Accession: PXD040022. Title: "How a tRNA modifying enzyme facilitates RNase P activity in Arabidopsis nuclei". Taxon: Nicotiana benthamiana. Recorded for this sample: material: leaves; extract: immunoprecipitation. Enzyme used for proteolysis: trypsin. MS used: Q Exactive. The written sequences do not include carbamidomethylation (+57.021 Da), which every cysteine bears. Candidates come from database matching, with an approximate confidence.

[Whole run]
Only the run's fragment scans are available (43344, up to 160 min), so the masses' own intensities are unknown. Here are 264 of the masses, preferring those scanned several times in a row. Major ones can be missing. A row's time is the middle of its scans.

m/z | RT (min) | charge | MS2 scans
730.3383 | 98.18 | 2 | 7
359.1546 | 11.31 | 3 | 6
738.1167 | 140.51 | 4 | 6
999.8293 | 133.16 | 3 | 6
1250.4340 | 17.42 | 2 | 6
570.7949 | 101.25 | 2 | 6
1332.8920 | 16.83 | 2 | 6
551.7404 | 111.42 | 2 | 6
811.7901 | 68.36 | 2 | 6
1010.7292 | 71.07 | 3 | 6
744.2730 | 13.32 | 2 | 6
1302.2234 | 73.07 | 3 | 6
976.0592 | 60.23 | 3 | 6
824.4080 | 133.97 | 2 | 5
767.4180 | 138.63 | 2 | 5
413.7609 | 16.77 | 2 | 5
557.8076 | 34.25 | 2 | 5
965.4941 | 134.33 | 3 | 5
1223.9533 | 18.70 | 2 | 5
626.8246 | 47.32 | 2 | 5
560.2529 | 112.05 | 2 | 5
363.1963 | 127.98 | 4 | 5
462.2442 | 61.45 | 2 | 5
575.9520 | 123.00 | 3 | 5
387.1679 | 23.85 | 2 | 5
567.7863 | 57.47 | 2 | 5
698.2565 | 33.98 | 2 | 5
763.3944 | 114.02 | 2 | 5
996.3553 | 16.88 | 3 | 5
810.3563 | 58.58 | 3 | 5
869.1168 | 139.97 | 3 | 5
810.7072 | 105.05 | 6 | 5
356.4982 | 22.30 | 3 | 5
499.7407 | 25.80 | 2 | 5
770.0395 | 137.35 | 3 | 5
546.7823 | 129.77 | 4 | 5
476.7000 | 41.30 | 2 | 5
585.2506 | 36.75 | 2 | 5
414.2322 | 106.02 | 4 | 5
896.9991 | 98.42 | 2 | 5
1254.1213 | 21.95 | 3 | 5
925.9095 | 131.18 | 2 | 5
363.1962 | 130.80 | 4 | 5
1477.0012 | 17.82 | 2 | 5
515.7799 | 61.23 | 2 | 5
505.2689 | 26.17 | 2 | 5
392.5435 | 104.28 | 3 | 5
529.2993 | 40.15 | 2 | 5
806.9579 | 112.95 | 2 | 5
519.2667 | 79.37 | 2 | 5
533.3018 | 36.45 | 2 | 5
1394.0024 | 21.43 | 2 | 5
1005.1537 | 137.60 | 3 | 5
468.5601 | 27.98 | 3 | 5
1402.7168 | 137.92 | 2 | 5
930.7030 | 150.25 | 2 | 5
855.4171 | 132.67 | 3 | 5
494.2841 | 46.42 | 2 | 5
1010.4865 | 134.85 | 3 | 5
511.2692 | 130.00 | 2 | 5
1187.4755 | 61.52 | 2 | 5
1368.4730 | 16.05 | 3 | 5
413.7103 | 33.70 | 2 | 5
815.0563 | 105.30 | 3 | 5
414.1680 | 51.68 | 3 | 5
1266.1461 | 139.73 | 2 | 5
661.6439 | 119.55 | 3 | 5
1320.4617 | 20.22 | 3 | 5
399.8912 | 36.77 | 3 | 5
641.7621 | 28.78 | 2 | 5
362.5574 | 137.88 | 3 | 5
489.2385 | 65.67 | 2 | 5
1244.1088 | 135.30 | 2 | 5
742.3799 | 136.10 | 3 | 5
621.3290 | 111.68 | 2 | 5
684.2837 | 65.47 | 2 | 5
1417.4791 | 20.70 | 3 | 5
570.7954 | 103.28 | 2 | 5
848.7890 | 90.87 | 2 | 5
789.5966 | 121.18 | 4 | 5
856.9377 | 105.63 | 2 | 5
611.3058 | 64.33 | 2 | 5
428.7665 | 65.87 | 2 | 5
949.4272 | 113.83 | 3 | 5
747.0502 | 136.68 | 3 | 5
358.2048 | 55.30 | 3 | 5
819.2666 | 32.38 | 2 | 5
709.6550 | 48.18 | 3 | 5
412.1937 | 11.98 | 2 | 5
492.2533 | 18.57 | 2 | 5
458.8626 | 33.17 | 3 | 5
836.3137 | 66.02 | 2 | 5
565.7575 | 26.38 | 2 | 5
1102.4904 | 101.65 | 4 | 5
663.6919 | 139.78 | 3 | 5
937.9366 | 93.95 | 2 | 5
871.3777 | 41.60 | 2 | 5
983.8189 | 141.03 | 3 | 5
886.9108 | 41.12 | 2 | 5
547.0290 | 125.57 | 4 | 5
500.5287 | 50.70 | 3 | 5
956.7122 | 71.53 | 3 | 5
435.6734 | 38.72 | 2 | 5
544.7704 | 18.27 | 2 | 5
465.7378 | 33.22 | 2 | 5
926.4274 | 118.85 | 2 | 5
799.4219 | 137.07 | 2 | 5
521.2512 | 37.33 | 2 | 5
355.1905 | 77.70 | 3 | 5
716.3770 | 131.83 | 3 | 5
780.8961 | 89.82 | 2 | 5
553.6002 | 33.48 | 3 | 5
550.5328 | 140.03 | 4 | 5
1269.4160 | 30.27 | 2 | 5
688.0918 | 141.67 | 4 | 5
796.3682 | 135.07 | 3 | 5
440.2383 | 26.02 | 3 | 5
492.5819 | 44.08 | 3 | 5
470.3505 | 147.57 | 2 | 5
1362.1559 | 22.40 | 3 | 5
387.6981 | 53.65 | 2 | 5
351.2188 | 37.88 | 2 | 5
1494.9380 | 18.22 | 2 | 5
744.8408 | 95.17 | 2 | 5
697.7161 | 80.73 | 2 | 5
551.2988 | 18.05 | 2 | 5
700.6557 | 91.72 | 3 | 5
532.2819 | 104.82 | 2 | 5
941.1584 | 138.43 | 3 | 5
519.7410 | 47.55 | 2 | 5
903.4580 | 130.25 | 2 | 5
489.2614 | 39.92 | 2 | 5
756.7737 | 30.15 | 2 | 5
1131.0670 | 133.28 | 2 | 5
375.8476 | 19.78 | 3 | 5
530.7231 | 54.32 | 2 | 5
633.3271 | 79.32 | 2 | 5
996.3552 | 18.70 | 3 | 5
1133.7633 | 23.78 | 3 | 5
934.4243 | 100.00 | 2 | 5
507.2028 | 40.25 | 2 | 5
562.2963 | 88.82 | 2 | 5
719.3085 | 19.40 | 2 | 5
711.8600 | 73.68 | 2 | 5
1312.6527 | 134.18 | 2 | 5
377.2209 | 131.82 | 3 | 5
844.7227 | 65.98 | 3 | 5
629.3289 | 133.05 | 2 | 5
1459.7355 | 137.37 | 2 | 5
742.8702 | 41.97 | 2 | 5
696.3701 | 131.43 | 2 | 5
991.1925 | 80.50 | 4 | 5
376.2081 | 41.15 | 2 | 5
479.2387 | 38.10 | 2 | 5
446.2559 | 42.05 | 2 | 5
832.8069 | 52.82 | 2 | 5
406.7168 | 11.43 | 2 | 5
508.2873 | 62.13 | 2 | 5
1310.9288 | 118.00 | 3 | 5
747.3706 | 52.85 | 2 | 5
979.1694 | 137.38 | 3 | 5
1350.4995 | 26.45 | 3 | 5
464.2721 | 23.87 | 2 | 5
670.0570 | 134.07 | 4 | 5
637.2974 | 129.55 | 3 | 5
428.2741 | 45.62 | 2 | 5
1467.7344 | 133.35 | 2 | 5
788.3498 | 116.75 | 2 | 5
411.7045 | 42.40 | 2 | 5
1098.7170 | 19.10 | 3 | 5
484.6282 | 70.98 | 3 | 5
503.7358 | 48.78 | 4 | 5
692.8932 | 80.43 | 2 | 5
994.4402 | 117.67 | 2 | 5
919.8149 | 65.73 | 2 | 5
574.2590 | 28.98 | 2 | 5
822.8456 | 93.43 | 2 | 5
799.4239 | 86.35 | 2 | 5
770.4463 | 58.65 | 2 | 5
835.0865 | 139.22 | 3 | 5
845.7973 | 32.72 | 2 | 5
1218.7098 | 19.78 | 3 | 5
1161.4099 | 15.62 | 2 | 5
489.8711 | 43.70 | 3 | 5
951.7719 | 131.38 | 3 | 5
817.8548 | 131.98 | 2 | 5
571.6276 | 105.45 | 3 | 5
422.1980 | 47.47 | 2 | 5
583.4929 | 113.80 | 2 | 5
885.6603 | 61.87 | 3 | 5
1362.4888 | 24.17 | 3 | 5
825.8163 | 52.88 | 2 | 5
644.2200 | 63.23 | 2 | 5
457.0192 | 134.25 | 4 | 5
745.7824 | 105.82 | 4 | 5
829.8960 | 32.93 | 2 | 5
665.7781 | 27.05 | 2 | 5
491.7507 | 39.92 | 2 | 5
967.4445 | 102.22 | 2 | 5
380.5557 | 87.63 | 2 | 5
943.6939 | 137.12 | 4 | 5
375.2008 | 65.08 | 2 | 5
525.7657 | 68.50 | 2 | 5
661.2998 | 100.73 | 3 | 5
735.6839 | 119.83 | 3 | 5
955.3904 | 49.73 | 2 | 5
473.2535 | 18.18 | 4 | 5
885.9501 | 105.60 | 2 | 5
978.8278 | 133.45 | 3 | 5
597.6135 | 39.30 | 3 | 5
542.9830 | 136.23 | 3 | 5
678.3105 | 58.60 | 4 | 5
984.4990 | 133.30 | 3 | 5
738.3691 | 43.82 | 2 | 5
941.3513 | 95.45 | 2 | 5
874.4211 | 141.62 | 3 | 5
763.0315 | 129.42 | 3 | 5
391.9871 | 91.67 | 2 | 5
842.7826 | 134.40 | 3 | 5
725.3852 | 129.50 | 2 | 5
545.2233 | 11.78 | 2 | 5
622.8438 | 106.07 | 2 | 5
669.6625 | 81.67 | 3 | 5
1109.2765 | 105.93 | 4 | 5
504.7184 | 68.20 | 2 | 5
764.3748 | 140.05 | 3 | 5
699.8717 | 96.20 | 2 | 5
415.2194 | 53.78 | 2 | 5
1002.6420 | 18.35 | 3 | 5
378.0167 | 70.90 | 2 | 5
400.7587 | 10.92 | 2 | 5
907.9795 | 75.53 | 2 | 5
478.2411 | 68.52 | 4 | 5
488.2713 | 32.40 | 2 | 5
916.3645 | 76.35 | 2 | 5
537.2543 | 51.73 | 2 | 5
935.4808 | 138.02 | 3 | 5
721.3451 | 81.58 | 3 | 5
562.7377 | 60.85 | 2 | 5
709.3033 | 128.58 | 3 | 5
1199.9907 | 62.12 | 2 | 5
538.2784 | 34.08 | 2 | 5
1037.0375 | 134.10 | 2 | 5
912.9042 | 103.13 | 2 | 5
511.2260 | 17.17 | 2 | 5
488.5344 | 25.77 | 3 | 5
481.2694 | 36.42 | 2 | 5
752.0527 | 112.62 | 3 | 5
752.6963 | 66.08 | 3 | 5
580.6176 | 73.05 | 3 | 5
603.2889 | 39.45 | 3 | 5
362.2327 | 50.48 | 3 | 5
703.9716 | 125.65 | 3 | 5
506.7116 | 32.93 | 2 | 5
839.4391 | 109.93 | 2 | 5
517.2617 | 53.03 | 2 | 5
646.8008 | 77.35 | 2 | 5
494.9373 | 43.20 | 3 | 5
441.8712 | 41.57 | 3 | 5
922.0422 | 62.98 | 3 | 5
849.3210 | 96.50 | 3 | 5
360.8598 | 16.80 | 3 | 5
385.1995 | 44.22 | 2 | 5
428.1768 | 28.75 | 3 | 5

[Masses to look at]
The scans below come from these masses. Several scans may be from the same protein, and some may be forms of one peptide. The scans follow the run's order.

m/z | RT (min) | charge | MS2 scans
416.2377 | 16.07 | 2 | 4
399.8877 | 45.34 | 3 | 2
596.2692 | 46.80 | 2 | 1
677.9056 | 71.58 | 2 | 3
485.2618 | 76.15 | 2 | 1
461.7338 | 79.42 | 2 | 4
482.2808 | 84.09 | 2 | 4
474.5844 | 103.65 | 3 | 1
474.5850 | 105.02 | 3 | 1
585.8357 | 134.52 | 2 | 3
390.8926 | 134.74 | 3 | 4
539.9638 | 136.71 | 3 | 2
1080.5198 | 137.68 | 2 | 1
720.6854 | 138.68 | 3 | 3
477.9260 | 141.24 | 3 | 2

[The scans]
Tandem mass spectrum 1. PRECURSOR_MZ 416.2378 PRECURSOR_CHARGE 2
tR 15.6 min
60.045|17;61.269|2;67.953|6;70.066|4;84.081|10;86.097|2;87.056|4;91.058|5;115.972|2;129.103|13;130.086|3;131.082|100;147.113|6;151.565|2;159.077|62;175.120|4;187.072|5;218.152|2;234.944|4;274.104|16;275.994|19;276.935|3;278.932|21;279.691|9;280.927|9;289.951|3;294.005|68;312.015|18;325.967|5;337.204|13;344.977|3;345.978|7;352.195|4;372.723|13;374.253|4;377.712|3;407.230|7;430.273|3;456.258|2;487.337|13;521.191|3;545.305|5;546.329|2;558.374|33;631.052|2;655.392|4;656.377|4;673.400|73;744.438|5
Assigned peaks:
147.11  y1
218.15  y2
374.25  y3
487.34  y4
558.37  y5
279.69  y5++
673.40  y6
337.20  y6++
744.44  y7
372.72  y7++
159.08  b2
274.10  b3
129.10  y1-H2O
130.09  y1-NH3
655.39  y6-H2O
656.38  y6-NH3
60.05  a1
131.08  a2
407.23  precursor-H2O++
187.07  int. AD
456.26  int. DALR
84.08  imm. K-NH3
86.10  imm. L/I
Peptide: SADALRAK
Probability correct: 0.99
Source protein: Ribonuclease Z, chloroplastic (LOC104210754, A0A1U7UZ54, Nicotiana sylvestris)

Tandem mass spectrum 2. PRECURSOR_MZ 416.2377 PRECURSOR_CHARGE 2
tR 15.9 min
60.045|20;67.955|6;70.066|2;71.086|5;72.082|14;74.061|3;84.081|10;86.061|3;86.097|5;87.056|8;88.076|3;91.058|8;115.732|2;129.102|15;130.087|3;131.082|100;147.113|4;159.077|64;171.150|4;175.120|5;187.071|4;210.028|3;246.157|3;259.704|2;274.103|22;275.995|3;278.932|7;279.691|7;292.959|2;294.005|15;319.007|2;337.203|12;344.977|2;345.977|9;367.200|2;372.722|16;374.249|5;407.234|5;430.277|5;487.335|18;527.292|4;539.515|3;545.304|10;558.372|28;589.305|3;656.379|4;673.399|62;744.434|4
Same precursor as scan 1 and at about the same time. The peaks in common include that scan's y3, y4, y5, y5++, y6, y6++, y7 and y7++.
Assigned peaks:
147.11  y1
374.25  y3
487.34  y4
558.37  y5
279.69  y5++
673.40  y6
337.20  y6++
744.43  y7
372.72  y7++
159.08  b2
274.10  b3
129.10  y1-H2O
130.09  y1-NH3
656.38  y6-NH3
60.05  a1
131.08  a2
407.23  precursor-H2O++
187.07  int. AD
84.08  imm. K-NH3
86.10  imm. L/I
Peptide: SADALRAK
Probability correct: 0.99
Source protein: Ribonuclease Z, chloroplastic (LOC104210754, A0A1U7UZ54, Nicotiana sylvestris)

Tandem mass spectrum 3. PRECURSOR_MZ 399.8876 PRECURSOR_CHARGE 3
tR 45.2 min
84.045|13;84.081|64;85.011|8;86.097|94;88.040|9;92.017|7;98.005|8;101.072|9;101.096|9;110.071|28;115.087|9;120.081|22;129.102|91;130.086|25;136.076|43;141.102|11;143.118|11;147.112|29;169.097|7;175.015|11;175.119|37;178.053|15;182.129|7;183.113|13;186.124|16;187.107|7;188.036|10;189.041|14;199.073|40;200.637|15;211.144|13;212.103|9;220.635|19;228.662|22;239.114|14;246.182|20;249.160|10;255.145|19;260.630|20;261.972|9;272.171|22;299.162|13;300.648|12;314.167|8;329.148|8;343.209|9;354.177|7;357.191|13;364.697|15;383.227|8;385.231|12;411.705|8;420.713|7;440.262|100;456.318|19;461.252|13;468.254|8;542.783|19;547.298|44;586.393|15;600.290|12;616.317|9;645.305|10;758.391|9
Assigned peaks:
175.12  y1
272.17  y2
343.21  y3
440.26  y4
220.64  y4++
461.25  y8++
542.78  y9++
547.30  b4
758.39  b6
255.15  y2-NH3
314.17  b5-NH3++
249.16  a2
86.10  imm. L/I
136.08  imm. Y
Peptide: LYRNPNPAPR
Probability correct: 0.99
Source protein: THO complex subunit 4B-like (LOC104216779, A0A1U7VJW1, Nicotiana sylvestris)

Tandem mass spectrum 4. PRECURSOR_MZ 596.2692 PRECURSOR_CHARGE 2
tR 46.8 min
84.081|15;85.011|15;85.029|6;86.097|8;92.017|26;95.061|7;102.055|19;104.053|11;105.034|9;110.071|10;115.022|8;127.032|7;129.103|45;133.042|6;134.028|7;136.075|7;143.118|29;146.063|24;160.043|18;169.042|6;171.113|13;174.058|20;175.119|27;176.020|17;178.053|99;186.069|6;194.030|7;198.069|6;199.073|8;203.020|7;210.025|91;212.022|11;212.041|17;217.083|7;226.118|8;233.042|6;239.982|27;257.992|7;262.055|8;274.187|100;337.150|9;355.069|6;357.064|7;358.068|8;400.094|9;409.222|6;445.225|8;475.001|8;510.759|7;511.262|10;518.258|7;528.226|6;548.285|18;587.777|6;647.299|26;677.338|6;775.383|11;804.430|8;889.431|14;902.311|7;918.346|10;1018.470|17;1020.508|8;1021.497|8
Assigned peaks:
175.12  y1
274.19  y2
518.26  y4
647.30  y5
775.38  y6
889.43  y7
445.23  y7++
1018.47  y8
174.06  b1
918.35  b7
146.06  a1
84.08  imm. K-NH3
102.06  imm. E
104.05  imm. M
Peptide: [+42.0106]-MENKEEDVR
Probability correct: 0.99
Source protein: Aquaporin PIP1-7 (LOC104214749, A0A1U7V8P7, Nicotiana sylvestris)

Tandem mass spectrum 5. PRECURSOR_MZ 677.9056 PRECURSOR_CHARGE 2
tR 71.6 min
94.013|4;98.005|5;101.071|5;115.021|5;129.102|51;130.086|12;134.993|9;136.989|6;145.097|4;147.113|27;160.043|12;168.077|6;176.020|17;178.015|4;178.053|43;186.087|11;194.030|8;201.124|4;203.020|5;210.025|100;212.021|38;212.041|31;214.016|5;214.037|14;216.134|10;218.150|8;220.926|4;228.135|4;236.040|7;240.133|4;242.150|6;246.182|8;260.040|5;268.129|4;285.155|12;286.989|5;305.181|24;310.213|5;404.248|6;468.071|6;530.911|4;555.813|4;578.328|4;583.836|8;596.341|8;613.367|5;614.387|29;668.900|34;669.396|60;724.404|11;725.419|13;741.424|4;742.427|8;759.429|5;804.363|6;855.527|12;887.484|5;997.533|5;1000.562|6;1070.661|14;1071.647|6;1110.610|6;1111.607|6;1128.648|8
Assigned peaks:
147.11  y1
218.15  y2
305.18  y3
404.25  y4
614.39  y6
855.53  y8
1070.66  y10
186.09  b2
285.16  b3
613.37  b6
741.42  b7
129.10  y1-H2O
130.09  y1-NH3
201.12  y2-NH3
725.42  y7-NH3
168.08  b2-H2O
268.13  b3-NH3
596.34  b6-NH3
724.40  b7-NH3
101.07  a1
668.90  precursor-H2O++
669.40  precursor-NH3++
310.21  int. PLV
Peptide: QGVSKLQPLVSAK
Probability correct: 0.99
Source protein: Ribonuclease Z, chloroplastic (LOC104210754, A0A1U7UZ54, Nicotiana sylvestris)

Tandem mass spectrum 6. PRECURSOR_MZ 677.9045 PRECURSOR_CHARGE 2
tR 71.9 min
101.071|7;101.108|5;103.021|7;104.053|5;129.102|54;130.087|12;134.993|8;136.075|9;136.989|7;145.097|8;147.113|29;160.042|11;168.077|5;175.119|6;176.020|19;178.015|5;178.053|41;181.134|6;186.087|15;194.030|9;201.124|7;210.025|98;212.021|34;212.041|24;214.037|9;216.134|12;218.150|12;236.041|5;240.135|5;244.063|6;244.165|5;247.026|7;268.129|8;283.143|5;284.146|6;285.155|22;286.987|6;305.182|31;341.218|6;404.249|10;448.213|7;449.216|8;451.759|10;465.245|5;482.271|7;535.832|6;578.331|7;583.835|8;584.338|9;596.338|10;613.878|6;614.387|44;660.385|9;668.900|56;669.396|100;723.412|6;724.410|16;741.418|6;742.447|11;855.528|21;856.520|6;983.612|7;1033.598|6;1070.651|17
The same precursor as scan 5 and at about the same time. Shared peaks include scan 5's b7, y1, y2, y3, y4, y6, y8 and y10.
Assigned peaks:
147.11  y1
218.15  y2
305.18  y3
404.25  y4
614.39  y6
742.45  y7
855.53  y8
983.61  y9
1070.65  y10
535.83  y10++
613.88  y12++
186.09  b2
285.16  b3
741.42  b7
129.10  y1-H2O
130.09  y1-NH3
201.12  y2-NH3
168.08  b2-H2O
268.13  b3-NH3
482.27  b5-H2O
596.34  b6-NH3
723.41  b7-H2O
1033.60  b10-NH3
101.07  a1
668.90  precursor-H2O++
669.40  precursor-NH3++
216.13  int. SK
101.11  imm. K
Peptide: QGVSKLQPLVSAK
Probability correct: 0.99
Source protein: Ribonuclease Z, chloroplastic (LOC104210754, A0A1U7UZ54, Nicotiana sylvestris)

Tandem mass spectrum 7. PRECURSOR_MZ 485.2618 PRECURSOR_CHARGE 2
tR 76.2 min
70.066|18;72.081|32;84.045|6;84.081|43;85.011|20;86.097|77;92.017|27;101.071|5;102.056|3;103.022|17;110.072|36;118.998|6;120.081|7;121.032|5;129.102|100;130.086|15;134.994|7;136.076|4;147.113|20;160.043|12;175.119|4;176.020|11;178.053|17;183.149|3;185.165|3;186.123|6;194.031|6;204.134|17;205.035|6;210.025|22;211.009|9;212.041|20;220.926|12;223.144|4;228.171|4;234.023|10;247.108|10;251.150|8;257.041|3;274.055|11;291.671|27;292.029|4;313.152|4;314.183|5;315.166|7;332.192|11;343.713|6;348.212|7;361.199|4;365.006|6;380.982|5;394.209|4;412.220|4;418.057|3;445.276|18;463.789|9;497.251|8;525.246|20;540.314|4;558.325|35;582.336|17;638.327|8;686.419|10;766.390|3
Assigned peaks:
147.11  y1
204.13  y2
332.19  y3
445.28  y4
223.14  y4++
582.34  y5
291.67  y5++
348.21  y6++
525.25  b4
638.33  b5
766.39  b6
129.10  y1-H2O
130.09  y1-NH3
186.12  y2-H2O
314.18  y3-H2O
315.17  y3-NH3
84.05  a1
247.11  a2
497.25  a4
84.08  imm. K-NH3
86.10  imm. L/I
101.07  imm. Q
110.07  imm. H
136.08  imm. Y
Peptide: [-17.0265]-QYIHLQGK
Probability correct: 0.99
Source protein: Ribonuclease Z, chloroplastic (LOC104210754, A0A1U7UZ54, Nicotiana sylvestris)

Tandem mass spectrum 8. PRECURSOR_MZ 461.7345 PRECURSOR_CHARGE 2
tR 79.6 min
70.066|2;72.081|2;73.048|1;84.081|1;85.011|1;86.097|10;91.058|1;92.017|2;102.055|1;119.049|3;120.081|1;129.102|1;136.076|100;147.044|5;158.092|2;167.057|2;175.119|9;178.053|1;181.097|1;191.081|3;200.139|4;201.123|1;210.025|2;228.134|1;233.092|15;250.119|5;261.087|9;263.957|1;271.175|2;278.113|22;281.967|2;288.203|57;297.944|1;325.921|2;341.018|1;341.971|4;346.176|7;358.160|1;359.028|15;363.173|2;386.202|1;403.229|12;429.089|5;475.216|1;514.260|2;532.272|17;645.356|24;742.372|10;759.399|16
Assigned peaks:
175.12  y1
288.20  y2
403.23  y3
532.27  y4
645.36  y5
759.40  y6
278.11  b2
158.09  y1-NH3
271.18  y2-NH3
386.20  y3-NH3
514.26  y4-H2O
742.37  y6-NH3
261.09  b2-NH3
250.12  a2
200.14  int. NI-CO
228.13  int. NI
358.16  int. IED
86.10  imm. L/I
102.06  imm. E
136.08  imm. Y
Peptide: YNIEDIR
Probability correct: 0.99
Source protein: Ribonuclease Z, chloroplastic (LOC104210754, A0A1U7UZ54, Nicotiana sylvestris)

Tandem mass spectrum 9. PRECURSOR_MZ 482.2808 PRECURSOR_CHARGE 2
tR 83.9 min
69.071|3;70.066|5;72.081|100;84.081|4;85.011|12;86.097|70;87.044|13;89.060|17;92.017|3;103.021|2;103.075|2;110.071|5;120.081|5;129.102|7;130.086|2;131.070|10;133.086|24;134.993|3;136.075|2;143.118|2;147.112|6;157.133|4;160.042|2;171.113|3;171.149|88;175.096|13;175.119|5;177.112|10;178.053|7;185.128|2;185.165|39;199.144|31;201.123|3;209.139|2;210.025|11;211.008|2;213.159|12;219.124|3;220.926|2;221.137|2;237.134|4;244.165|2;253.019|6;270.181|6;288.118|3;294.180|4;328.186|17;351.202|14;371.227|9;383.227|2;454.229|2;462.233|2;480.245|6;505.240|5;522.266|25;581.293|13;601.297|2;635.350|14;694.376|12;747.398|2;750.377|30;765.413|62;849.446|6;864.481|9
Assigned peaks:
147.11  y1
294.18  y2
351.20  y3
480.25  y4
581.29  y5
694.38  y6
765.41  y7
864.48  y8
199.14  b2
270.18  b3
129.10  y1-H2O
130.09  y1-NH3
462.23  y4-H2O
747.40  y7-H2O
171.15  a2
143.12  int. VA-CO
157.13  int. AL-CO
171.11  int. VA
185.13  int. AL
288.12  int. TEG
72.08  imm. V
84.08  imm. K-NH3
86.10  imm. L/I
120.08  imm. F
Peptide: VVALTEGFK
Probability correct: 0.99
Source protein: Ribonuclease Z, chloroplastic (LOC104210754, A0A1U7UZ54, Nicotiana sylvestris)

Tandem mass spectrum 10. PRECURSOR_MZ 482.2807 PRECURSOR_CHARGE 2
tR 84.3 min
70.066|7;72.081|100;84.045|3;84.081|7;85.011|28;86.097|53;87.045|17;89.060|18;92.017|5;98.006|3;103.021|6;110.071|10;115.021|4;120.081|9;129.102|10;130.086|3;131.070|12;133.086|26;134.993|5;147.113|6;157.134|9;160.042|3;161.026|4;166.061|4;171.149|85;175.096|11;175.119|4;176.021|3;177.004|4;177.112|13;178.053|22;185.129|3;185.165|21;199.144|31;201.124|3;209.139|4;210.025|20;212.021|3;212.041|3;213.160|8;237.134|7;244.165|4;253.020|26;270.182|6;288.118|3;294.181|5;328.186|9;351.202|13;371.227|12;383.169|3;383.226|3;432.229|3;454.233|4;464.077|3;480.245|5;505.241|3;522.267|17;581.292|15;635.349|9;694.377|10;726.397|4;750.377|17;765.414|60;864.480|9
The same precursor as scan 9 and at about the same time. Recurring here: scan 9's y1, y2, y3, y4, y5, y6, y7 and y8.
Assigned peaks:
147.11  y1
294.18  y2
351.20  y3
480.25  y4
581.29  y5
694.38  y6
765.41  y7
864.48  y8
199.14  b2
270.18  b3
129.10  y1-H2O
130.09  y1-NH3
171.15  a2
157.13  int. AL-CO
185.13  int. AL
288.12  int. TEG
72.08  imm. V
84.05  imm. E-H2O
84.08  imm. K-NH3
86.10  imm. L/I
120.08  imm. F
Peptide: VVALTEGFK
Probability correct: 0.99
Source protein: Ribonuclease Z, chloroplastic (LOC104210754, A0A1U7UZ54, Nicotiana sylvestris)

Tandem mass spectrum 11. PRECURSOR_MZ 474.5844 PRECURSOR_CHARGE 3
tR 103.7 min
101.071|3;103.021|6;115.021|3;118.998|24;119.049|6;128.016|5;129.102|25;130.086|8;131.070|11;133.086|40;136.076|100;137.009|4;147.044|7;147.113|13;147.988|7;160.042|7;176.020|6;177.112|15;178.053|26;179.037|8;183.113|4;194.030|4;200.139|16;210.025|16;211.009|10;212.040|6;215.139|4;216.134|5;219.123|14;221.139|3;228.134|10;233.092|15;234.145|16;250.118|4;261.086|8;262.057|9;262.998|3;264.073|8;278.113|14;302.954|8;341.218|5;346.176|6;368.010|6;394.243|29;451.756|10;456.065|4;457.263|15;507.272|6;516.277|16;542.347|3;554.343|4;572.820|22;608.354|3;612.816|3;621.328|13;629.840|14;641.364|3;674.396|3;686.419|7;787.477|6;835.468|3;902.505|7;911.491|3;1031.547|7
Compared with scan 8, this peptide measures about 499.28 Da heavier. Recurring here: scan 8's b2. Moved by the same mass: scan 8's y1 to 674.40 (y6 here), y2 to 787.48 (y7 here), y3 to 902.51 (y8 here), y4 to 1031.55 (y9 here).
Assigned peaks:
147.11  y1
234.15  y2
674.40  y6
787.48  y7
394.24  y7++
902.51  y8
451.76  y8++
1031.55  y9
516.28  y9++
572.82  y10++
629.84  y11++
278.11  b2
129.10  y1-H2O
130.09  y1-NH3
216.13  y2-H2O
507.27  y9-H2O++
621.33  y11-NH3++
261.09  b2-NH3
250.12  a2
200.14  int. NI-CO
228.13  int. NI
101.07  imm. Q
136.08  imm. Y
Peptide: YNIEDIRQGVSK
Probability correct: 0.99
Source protein: Ribonuclease Z, chloroplastic (LOC104210754, A0A1U7UZ54, Nicotiana sylvestris)

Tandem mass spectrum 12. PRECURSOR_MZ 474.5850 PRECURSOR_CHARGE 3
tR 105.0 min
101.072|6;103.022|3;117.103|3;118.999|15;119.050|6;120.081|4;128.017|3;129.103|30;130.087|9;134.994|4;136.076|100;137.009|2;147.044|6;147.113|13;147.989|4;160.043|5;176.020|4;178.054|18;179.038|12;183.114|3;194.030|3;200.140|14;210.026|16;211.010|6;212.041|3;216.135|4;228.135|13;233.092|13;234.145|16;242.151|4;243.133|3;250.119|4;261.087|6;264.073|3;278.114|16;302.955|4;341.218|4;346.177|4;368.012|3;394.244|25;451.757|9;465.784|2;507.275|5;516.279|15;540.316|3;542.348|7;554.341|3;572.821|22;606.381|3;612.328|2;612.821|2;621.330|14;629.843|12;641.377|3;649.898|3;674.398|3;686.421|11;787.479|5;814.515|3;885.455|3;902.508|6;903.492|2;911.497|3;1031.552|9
The same precursor as scan 11. Shared peaks include scan 11's y7, y7++, y8, y8++, y9, y9++, y10++ and y11++.
Assigned peaks:
147.11  y1
234.15  y2
674.40  y6
787.48  y7
394.24  y7++
902.51  y8
451.76  y8++
1031.55  y9
516.28  y9++
572.82  y10++
629.84  y11++
278.11  b2
129.10  y1-H2O
130.09  y1-NH3
216.14  y2-H2O
507.28  y9-H2O++
621.33  y11-NH3++
261.09  b2-NH3
250.12  a2
200.14  int. NI-CO
228.14  int. NI
243.13  int. IE
101.07  imm. Q
136.08  imm. Y
Peptide: YNIEDIRQGVSK
Probability correct: 0.99
Source protein: Ribonuclease Z, chloroplastic (LOC104210754, A0A1U7UZ54, Nicotiana sylvestris)

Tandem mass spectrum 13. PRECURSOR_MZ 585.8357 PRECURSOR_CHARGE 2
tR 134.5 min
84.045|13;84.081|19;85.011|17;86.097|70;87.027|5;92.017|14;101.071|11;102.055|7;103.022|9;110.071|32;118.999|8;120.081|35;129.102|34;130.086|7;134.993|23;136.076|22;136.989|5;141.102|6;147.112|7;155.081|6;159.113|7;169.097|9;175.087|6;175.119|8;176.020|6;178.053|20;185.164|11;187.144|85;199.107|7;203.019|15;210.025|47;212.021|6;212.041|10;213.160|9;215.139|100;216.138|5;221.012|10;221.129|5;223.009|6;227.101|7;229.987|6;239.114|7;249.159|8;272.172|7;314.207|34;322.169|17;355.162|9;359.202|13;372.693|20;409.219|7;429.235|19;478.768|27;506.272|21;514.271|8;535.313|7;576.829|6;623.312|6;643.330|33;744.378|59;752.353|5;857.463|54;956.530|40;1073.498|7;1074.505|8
Assigned peaks:
175.12  y1
272.17  y2
359.20  y3
506.27  y4
643.33  y5
322.17  y5++
744.38  y6
372.69  y6++
857.46  y7
429.24  y7++
956.53  y8
478.77  y8++
535.31  y9++
215.14  b2
314.21  b3
187.14  a2
576.83  precursor-H2O++
185.16  int. LV-CO
213.16  int. LV
239.11  int. TH
86.10  imm. L/I
110.07  imm. H
120.08  imm. F
Peptide: TLVLTHFSPR
Probability correct: 0.99
Source protein: Ribonuclease Z, chloroplastic (LOC104210754, A0A1U7UZ54, Nicotiana sylvestris)

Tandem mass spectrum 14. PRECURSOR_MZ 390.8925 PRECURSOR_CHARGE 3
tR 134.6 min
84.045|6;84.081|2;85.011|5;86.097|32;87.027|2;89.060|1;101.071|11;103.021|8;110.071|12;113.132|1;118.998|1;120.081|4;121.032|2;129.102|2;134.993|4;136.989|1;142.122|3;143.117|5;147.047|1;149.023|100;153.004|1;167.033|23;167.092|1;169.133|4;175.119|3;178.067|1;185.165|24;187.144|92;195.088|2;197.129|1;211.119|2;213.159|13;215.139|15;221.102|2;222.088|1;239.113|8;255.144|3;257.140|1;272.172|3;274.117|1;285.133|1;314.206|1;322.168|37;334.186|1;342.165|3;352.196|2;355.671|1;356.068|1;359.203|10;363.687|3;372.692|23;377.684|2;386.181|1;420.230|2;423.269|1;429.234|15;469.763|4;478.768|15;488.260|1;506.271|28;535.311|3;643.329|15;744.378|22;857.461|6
The same neutral mass as scan 13, at another charge and at about the same time. Recurring here: scan 13's y5, y5++, y6, y6++, y7, y7++, y8++ and y9++.
Assigned peaks:
175.12  y1
272.17  y2
359.20  y3
506.27  y4
643.33  y5
322.17  y5++
744.38  y6
372.69  y6++
857.46  y7
429.23  y7++
478.77  y8++
535.31  y9++
215.14  b2
314.21  b3
255.14  y2-NH3
488.26  y4-H2O
363.69  y6-H2O++
420.23  y7-H2O++
469.76  y8-H2O++
197.13  b2-H2O
187.14  a2
185.17  int. LV-CO
211.12  int. TH-CO
213.16  int. LV
221.10  int. TH-H2O
239.11  int. TH
257.14  int. HF-CO
285.13  int. HF
334.19  int. LTH-H2O
352.20  int. LTH
386.18  int. THF
86.10  imm. L/I
110.07  imm. H
120.08  imm. F
Peptide: TLVLTHFSPR
Probability correct: 0.99
Source protein: Ribonuclease Z, chloroplastic (LOC104210754, A0A1U7UZ54, Nicotiana sylvestris)

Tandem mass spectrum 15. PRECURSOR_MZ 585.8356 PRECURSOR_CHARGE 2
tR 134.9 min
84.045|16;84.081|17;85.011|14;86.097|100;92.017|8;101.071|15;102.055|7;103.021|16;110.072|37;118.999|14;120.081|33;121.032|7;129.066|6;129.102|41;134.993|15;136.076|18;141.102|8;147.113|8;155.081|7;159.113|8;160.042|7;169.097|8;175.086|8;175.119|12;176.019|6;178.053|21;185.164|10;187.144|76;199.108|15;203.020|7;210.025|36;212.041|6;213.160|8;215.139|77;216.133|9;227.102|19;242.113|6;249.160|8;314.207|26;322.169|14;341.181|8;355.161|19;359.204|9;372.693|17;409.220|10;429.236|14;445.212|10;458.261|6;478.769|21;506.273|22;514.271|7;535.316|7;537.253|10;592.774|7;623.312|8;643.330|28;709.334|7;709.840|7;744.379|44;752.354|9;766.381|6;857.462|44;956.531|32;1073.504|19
The same precursor as scan 13 and at about the same time. The peaks in common include that scan's y5++, y6, y6++, y7, y7++, y8, y8++ and y9++.
Assigned peaks:
175.12  y1
359.20  y3
506.27  y4
643.33  y5
322.17  y5++
744.38  y6
372.69  y6++
857.46  y7
429.24  y7++
956.53  y8
478.77  y8++
535.32  y9++
215.14  b2
314.21  b3
187.14  a2
185.16  int. LV-CO
213.16  int. LV
86.10  imm. L/I
110.07  imm. H
120.08  imm. F
Peptide: TLVLTHFSPR
Probability correct: 0.99
Source protein: Ribonuclease Z, chloroplastic (LOC104210754, A0A1U7UZ54, Nicotiana sylvestris)

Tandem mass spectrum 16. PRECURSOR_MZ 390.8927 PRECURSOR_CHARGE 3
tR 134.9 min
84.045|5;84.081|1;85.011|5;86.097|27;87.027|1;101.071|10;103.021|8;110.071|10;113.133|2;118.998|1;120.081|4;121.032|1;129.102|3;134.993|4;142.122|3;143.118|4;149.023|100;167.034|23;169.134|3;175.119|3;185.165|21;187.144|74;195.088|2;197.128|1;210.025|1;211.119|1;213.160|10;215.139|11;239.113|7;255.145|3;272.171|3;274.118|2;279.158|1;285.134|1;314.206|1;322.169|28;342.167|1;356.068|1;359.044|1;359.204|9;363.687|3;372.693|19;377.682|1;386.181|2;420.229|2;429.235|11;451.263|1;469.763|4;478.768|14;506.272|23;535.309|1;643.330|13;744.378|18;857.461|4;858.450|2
Same neutral mass as scan 15, at another charge and at about the same time. Recurring here: that scan's y5, y5++, y6, y6++, y7, y7++, y8++ and y9++.
Assigned peaks:
175.12  y1
272.17  y2
359.20  y3
506.27  y4
643.33  y5
322.17  y5++
744.38  y6
372.69  y6++
857.46  y7
429.24  y7++
478.77  y8++
535.31  y9++
215.14  b2
314.21  b3
255.15  y2-NH3
363.69  y6-H2O++
420.23  y7-H2O++
469.76  y8-H2O++
197.13  b2-H2O
187.14  a2
185.17  int. LV-CO
211.12  int. TH-CO
213.16  int. LV
239.11  int. TH
285.13  int. HF
386.18  int. THF
451.26  int. VLTH
86.10  imm. L/I
110.07  imm. H
120.08  imm. F
Peptide: TLVLTHFSPR
Probability correct: 0.99
Source protein: Ribonuclease Z, chloroplastic (LOC104210754, A0A1U7UZ54, Nicotiana sylvestris)

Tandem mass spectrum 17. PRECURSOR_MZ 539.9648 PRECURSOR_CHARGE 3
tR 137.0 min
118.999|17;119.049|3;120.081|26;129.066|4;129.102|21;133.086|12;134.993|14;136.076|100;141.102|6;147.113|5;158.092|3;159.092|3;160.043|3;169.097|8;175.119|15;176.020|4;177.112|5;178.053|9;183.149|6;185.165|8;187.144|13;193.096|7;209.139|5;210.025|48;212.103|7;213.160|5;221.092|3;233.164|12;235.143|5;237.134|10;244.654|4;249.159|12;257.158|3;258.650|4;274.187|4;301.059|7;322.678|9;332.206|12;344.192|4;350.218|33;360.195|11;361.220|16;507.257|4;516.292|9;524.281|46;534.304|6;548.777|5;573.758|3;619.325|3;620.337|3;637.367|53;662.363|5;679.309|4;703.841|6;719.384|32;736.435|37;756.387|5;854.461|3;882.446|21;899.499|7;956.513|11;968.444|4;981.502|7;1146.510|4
Assigned peaks:
175.12  y1
274.19  y2
361.22  y3
524.28  y4
637.37  y5
736.44  y6
899.50  y7
956.51  y8
237.13  b2
350.22  b3
534.30  b5
662.36  b6
719.38  b7
360.20  b7++
882.45  b8
158.09  y1-NH3
257.16  y2-NH3
344.19  y3-NH3
507.26  y4-NH3
620.34  y5-NH3
332.21  b3-H2O
516.29  b5-H2O
258.65  b5-H2O++
322.68  b6-H2O++
209.14  a2
185.17  int. VI-CO
193.10  int. GY-CO
213.16  int. VI
221.09  int. GY
136.08  imm. Y
Peptide: HVIPSQGYVIYSVR
Probability correct: 0.99
Source protein: Ribonuclease Z, chloroplastic (LOC104210754, A0A1U7UZ54, Nicotiana sylvestris)

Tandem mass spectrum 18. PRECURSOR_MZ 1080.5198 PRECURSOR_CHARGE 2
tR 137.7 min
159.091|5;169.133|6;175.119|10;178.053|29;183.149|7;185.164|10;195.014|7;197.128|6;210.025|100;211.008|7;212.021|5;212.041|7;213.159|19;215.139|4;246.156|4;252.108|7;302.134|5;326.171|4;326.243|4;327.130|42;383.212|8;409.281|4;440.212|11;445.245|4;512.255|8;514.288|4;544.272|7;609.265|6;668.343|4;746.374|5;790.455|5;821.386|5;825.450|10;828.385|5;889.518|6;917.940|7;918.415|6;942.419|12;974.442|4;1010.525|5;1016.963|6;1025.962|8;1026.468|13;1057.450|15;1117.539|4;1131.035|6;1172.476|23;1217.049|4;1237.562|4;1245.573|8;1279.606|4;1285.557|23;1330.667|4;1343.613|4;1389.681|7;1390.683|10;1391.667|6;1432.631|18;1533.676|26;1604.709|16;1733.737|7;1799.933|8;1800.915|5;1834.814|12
Assigned peaks:
175.12  y1
246.16  y2
383.21  y3
512.26  y4
668.34  y6
828.39  y7
942.42  y8
1057.45  y9
1172.48  y10
1285.56  y11
1432.63  y12
1533.68  y13
1604.71  y14
1733.74  y15
1834.81  y16
974.44  y17++
213.16  b2
326.24  b3
409.28  b4-H2O
185.16  a2
302.13  int. TEA
Peptide: VLITEATFLDDNCGVEHAR
Probability correct: 0.99
Source protein: Ribonuclease Z, chloroplastic (LOC104210754, A0A1U7UZ54, Nicotiana sylvestris)

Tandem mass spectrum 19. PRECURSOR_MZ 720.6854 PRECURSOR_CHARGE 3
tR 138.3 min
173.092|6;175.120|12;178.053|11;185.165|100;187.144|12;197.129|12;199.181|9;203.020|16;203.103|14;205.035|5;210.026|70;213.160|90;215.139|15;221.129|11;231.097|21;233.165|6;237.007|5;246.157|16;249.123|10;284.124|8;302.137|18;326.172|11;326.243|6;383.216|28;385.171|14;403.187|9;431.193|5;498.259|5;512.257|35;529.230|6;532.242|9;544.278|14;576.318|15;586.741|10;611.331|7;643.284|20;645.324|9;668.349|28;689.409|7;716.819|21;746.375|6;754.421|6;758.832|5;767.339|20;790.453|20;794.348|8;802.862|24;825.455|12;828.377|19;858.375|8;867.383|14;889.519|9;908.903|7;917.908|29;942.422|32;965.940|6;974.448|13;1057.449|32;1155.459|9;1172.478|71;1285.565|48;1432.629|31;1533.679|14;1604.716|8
The same neutral mass as scan 18, at another charge. Shared peaks include scan 18's y8, y9, y10, y11, y12, y13, y14 and y17++.
Assigned peaks:
175.12  y1
246.16  y2
383.22  y3
512.26  y4
611.33  y5
668.35  y6
828.38  y7
942.42  y8
1057.45  y9
529.23  y9++
1172.48  y10
586.74  y10++
1285.57  y11
643.28  y11++
1432.63  y12
716.82  y12++
1533.68  y13
767.34  y13++
1604.72  y14
802.86  y14++
867.38  y15++
917.91  y16++
974.45  y17++
213.16  b2
326.24  b3
1155.46  y10-NH3
758.83  y13-NH3++
794.35  y14-NH3++
858.38  y15-H2O++
908.90  y16-H2O++
965.94  y17-NH3++
185.17  a2
173.09  int. AT
187.14  int. IT-CO
197.13  int. IT-H2O
203.10  int. TE-CO
215.14  int. IT
221.13  int. TF-CO
231.10  int. TE
249.12  int. TF
284.12  int. TEA-H2O
302.14  int. TEA
Peptide: VLITEATFLDDNCGVEHAR
Probability correct: 0.99
Source protein: Ribonuclease Z, chloroplastic (LOC104210754, A0A1U7UZ54, Nicotiana sylvestris)

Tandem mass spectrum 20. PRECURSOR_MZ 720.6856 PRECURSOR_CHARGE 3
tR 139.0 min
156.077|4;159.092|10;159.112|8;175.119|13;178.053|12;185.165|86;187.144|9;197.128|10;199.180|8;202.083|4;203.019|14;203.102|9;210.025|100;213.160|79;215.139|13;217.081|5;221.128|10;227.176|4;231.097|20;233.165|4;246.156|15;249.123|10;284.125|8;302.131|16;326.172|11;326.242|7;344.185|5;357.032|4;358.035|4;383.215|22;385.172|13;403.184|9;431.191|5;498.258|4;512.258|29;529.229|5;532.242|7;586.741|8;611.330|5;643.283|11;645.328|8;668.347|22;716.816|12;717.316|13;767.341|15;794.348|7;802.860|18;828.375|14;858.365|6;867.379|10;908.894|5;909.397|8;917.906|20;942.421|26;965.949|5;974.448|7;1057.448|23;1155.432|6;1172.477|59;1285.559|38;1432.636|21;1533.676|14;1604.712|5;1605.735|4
The same precursor as scan 19. Shared peaks include scan 19's y12++, y13, y13++, y14, y14++, y15++, y16++ and y17++.
Assigned peaks:
175.12  y1
246.16  y2
383.22  y3
512.26  y4
611.33  y5
668.35  y6
828.38  y7
942.42  y8
1057.45  y9
529.23  y9++
1172.48  y10
586.74  y10++
1285.56  y11
643.28  y11++
1432.64  y12
716.82  y12++
1533.68  y13
767.34  y13++
1604.71  y14
802.86  y14++
867.38  y15++
917.91  y16++
974.45  y17++
213.16  b2
326.24  b3
794.35  y14-NH3++
908.89  y16-H2O++
909.40  y16-NH3++
185.17  a2
187.14  int. IT-CO
197.13  int. IT-H2O
199.18  int. LI-CO
203.10  int. TE-CO
215.14  int. IT
221.13  int. TF-CO
227.18  int. LI
231.10  int. TE
249.12  int. TF
326.17  int. ITE-H2O
344.19  int. ITE
403.18  int. TEAT
717.32  y12++ iso1
Peptide: VLITEATFLDDNCGVEHAR
Probability correct: 0.99
Source protein: Ribonuclease Z, chloroplastic (LOC104210754, A0A1U7UZ54, Nicotiana sylvestris)

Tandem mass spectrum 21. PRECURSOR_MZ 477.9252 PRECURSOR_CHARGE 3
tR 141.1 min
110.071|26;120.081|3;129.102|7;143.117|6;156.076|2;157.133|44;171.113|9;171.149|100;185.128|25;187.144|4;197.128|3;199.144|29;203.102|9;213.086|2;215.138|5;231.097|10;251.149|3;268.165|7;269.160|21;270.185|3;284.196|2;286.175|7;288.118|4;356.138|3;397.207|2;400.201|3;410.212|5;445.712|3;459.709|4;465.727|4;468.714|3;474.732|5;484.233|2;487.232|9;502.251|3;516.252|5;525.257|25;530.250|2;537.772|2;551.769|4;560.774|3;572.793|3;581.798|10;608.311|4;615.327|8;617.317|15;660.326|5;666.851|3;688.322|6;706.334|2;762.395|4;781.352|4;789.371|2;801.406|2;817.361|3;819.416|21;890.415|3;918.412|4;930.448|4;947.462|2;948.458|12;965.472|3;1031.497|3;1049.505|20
Relative to scan 9, this peptide measures about 468.21 Da heavier. The peaks in common include scan 9's b2. Moved by the same mass: scan 9's y1 to 615.33 (y5 here), y2 to 762.40 (y6 here), y3 to 819.42 (y7 here), y4 to 948.46 (y8 here), y5 to 1049.51 (y9 here).
Assigned peaks:
269.16  y2
400.20  y3
487.23  y4
615.33  y5
762.40  y6
819.42  y7
410.21  y7++
948.46  y8
474.73  y8++
1049.51  y9
525.26  y9++
581.80  y10++
617.32  y11++
666.85  y12++
199.14  b2
251.15  y2-H2O
801.41  y7-H2O
930.45  y8-H2O
465.73  y8-H2O++
1031.50  y9-H2O
516.25  y9-H2O++
572.79  y10-H2O++
608.31  y11-H2O++
171.15  a2
143.12  int. VA-CO
157.13  int. AL-CO
171.11  int. VA
185.13  int. AL
187.14  int. LT-CO
197.13  int. LT-H2O
203.10  int. TE-CO
213.09  int. TE-H2O
215.14  int. LT
231.10  int. TE
268.17  int. ALT-H2O
284.20  int. VAL
286.18  int. ALT
288.12  int. TEG
356.14  int. SMH
484.23  int. KSMH
110.07  imm. H
120.08  imm. F
Peptide: VVALTEGFKSMHL
Probability correct: 0.99
Source protein: Ribonuclease Z, chloroplastic (LOC104210754, A0A1U7UZ54, Nicotiana sylvestris)

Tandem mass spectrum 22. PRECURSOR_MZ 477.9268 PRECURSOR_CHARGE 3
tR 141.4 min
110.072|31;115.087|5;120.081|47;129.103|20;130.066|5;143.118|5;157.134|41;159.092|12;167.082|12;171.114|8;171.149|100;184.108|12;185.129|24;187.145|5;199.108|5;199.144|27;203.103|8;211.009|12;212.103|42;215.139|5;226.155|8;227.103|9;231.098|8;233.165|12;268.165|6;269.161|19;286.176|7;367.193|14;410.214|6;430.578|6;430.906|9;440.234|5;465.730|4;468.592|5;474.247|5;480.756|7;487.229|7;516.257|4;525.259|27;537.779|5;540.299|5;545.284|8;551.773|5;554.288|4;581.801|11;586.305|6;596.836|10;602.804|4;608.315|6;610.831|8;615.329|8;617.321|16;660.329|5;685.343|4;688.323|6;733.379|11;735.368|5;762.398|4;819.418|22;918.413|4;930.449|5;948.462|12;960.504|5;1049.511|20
Same precursor as scan 21 and at about the same time. Recurring here: scan 21's y6, y7, y7++, y8, y9, y9++, y10++ and y11++.
Assigned peaks:
269.16  y2
487.23  y4
615.33  y5
762.40  y6
819.42  y7
410.21  y7++
948.46  y8
1049.51  y9
525.26  y9++
581.80  y10++
617.32  y11++
199.14  b2
930.45  y8-H2O
465.73  y8-H2O++
516.26  y9-H2O++
608.32  y11-H2O++
171.15  a2
143.12  int. VA-CO
157.13  int. AL-CO
171.11  int. VA
185.13  int. AL
187.15  int. LT-CO
203.10  int. TE-CO
215.14  int. LT
231.10  int. TE
268.17  int. ALT-H2O
286.18  int. ALT
110.07  imm. H
120.08  imm. F
Peptide: VVALTEGFKSMHL
Probability correct: 0.99
Source protein: Ribonuclease Z, chloroplastic (LOC104210754, A0A1U7UZ54, Nicotiana sylvestris)

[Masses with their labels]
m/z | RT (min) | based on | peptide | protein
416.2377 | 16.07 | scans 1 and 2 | SADALRAK | Ribonuclease Z, chloroplastic (A0A1U7UZ54)
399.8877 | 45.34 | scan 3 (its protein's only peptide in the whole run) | LYRNPNPAPR | THO complex subunit 4B-like (A0A1U7VJW1) (rests on one peptide)
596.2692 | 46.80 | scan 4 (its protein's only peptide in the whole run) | [+42.0106]-MENKEEDVR | Aquaporin PIP1-7 (A0A1U7V8P7) (rests on one peptide)
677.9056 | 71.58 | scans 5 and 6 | QGVSKLQPLVSAK | Ribonuclease Z, chloroplastic (A0A1U7UZ54)
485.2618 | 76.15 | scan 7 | [-17.0265]-QYIHLQGK | Ribonuclease Z, chloroplastic (A0A1U7UZ54)
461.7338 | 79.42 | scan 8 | YNIEDIR | Ribonuclease Z, chloroplastic (A0A1U7UZ54)
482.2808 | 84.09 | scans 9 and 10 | VVALTEGFK | Ribonuclease Z, chloroplastic (A0A1U7UZ54)
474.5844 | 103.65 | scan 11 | YNIEDIRQGVSK | Ribonuclease Z, chloroplastic (A0A1U7UZ54)
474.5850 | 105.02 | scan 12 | YNIEDIRQGVSK | Ribonuclease Z, chloroplastic (A0A1U7UZ54)
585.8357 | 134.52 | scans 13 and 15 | TLVLTHFSPR | Ribonuclease Z, chloroplastic (A0A1U7UZ54)
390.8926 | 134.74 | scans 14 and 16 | TLVLTHFSPR | Ribonuclease Z, chloroplastic (A0A1U7UZ54)
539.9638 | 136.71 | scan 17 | HVIPSQGYVIYSVR | Ribonuclease Z, chloroplastic (A0A1U7UZ54)
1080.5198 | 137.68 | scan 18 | VLITEATFLDDNCGVEHAR | Ribonuclease Z, chloroplastic (A0A1U7UZ54)
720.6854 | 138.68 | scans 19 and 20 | VLITEATFLDDNCGVEHAR | Ribonuclease Z, chloroplastic (A0A1U7UZ54)
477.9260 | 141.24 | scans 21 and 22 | VVALTEGFKSMHL | Ribonuclease Z, chloroplastic (A0A1U7UZ54)

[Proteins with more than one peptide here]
- Scans 1, 2, 5, 6, 7, 8, 9, 10, 11, 12, 13, 14, 15, 16, 17, 18, 19, 20, 21 and 22: 10 peptides of Ribonuclease Z, chloroplastic (LOC104210754, A0A1U7UZ54, Nicotiana sylvestris). These scans cover residues 209-222, 228-235, 272-298 and 319-361 of its 361 residues.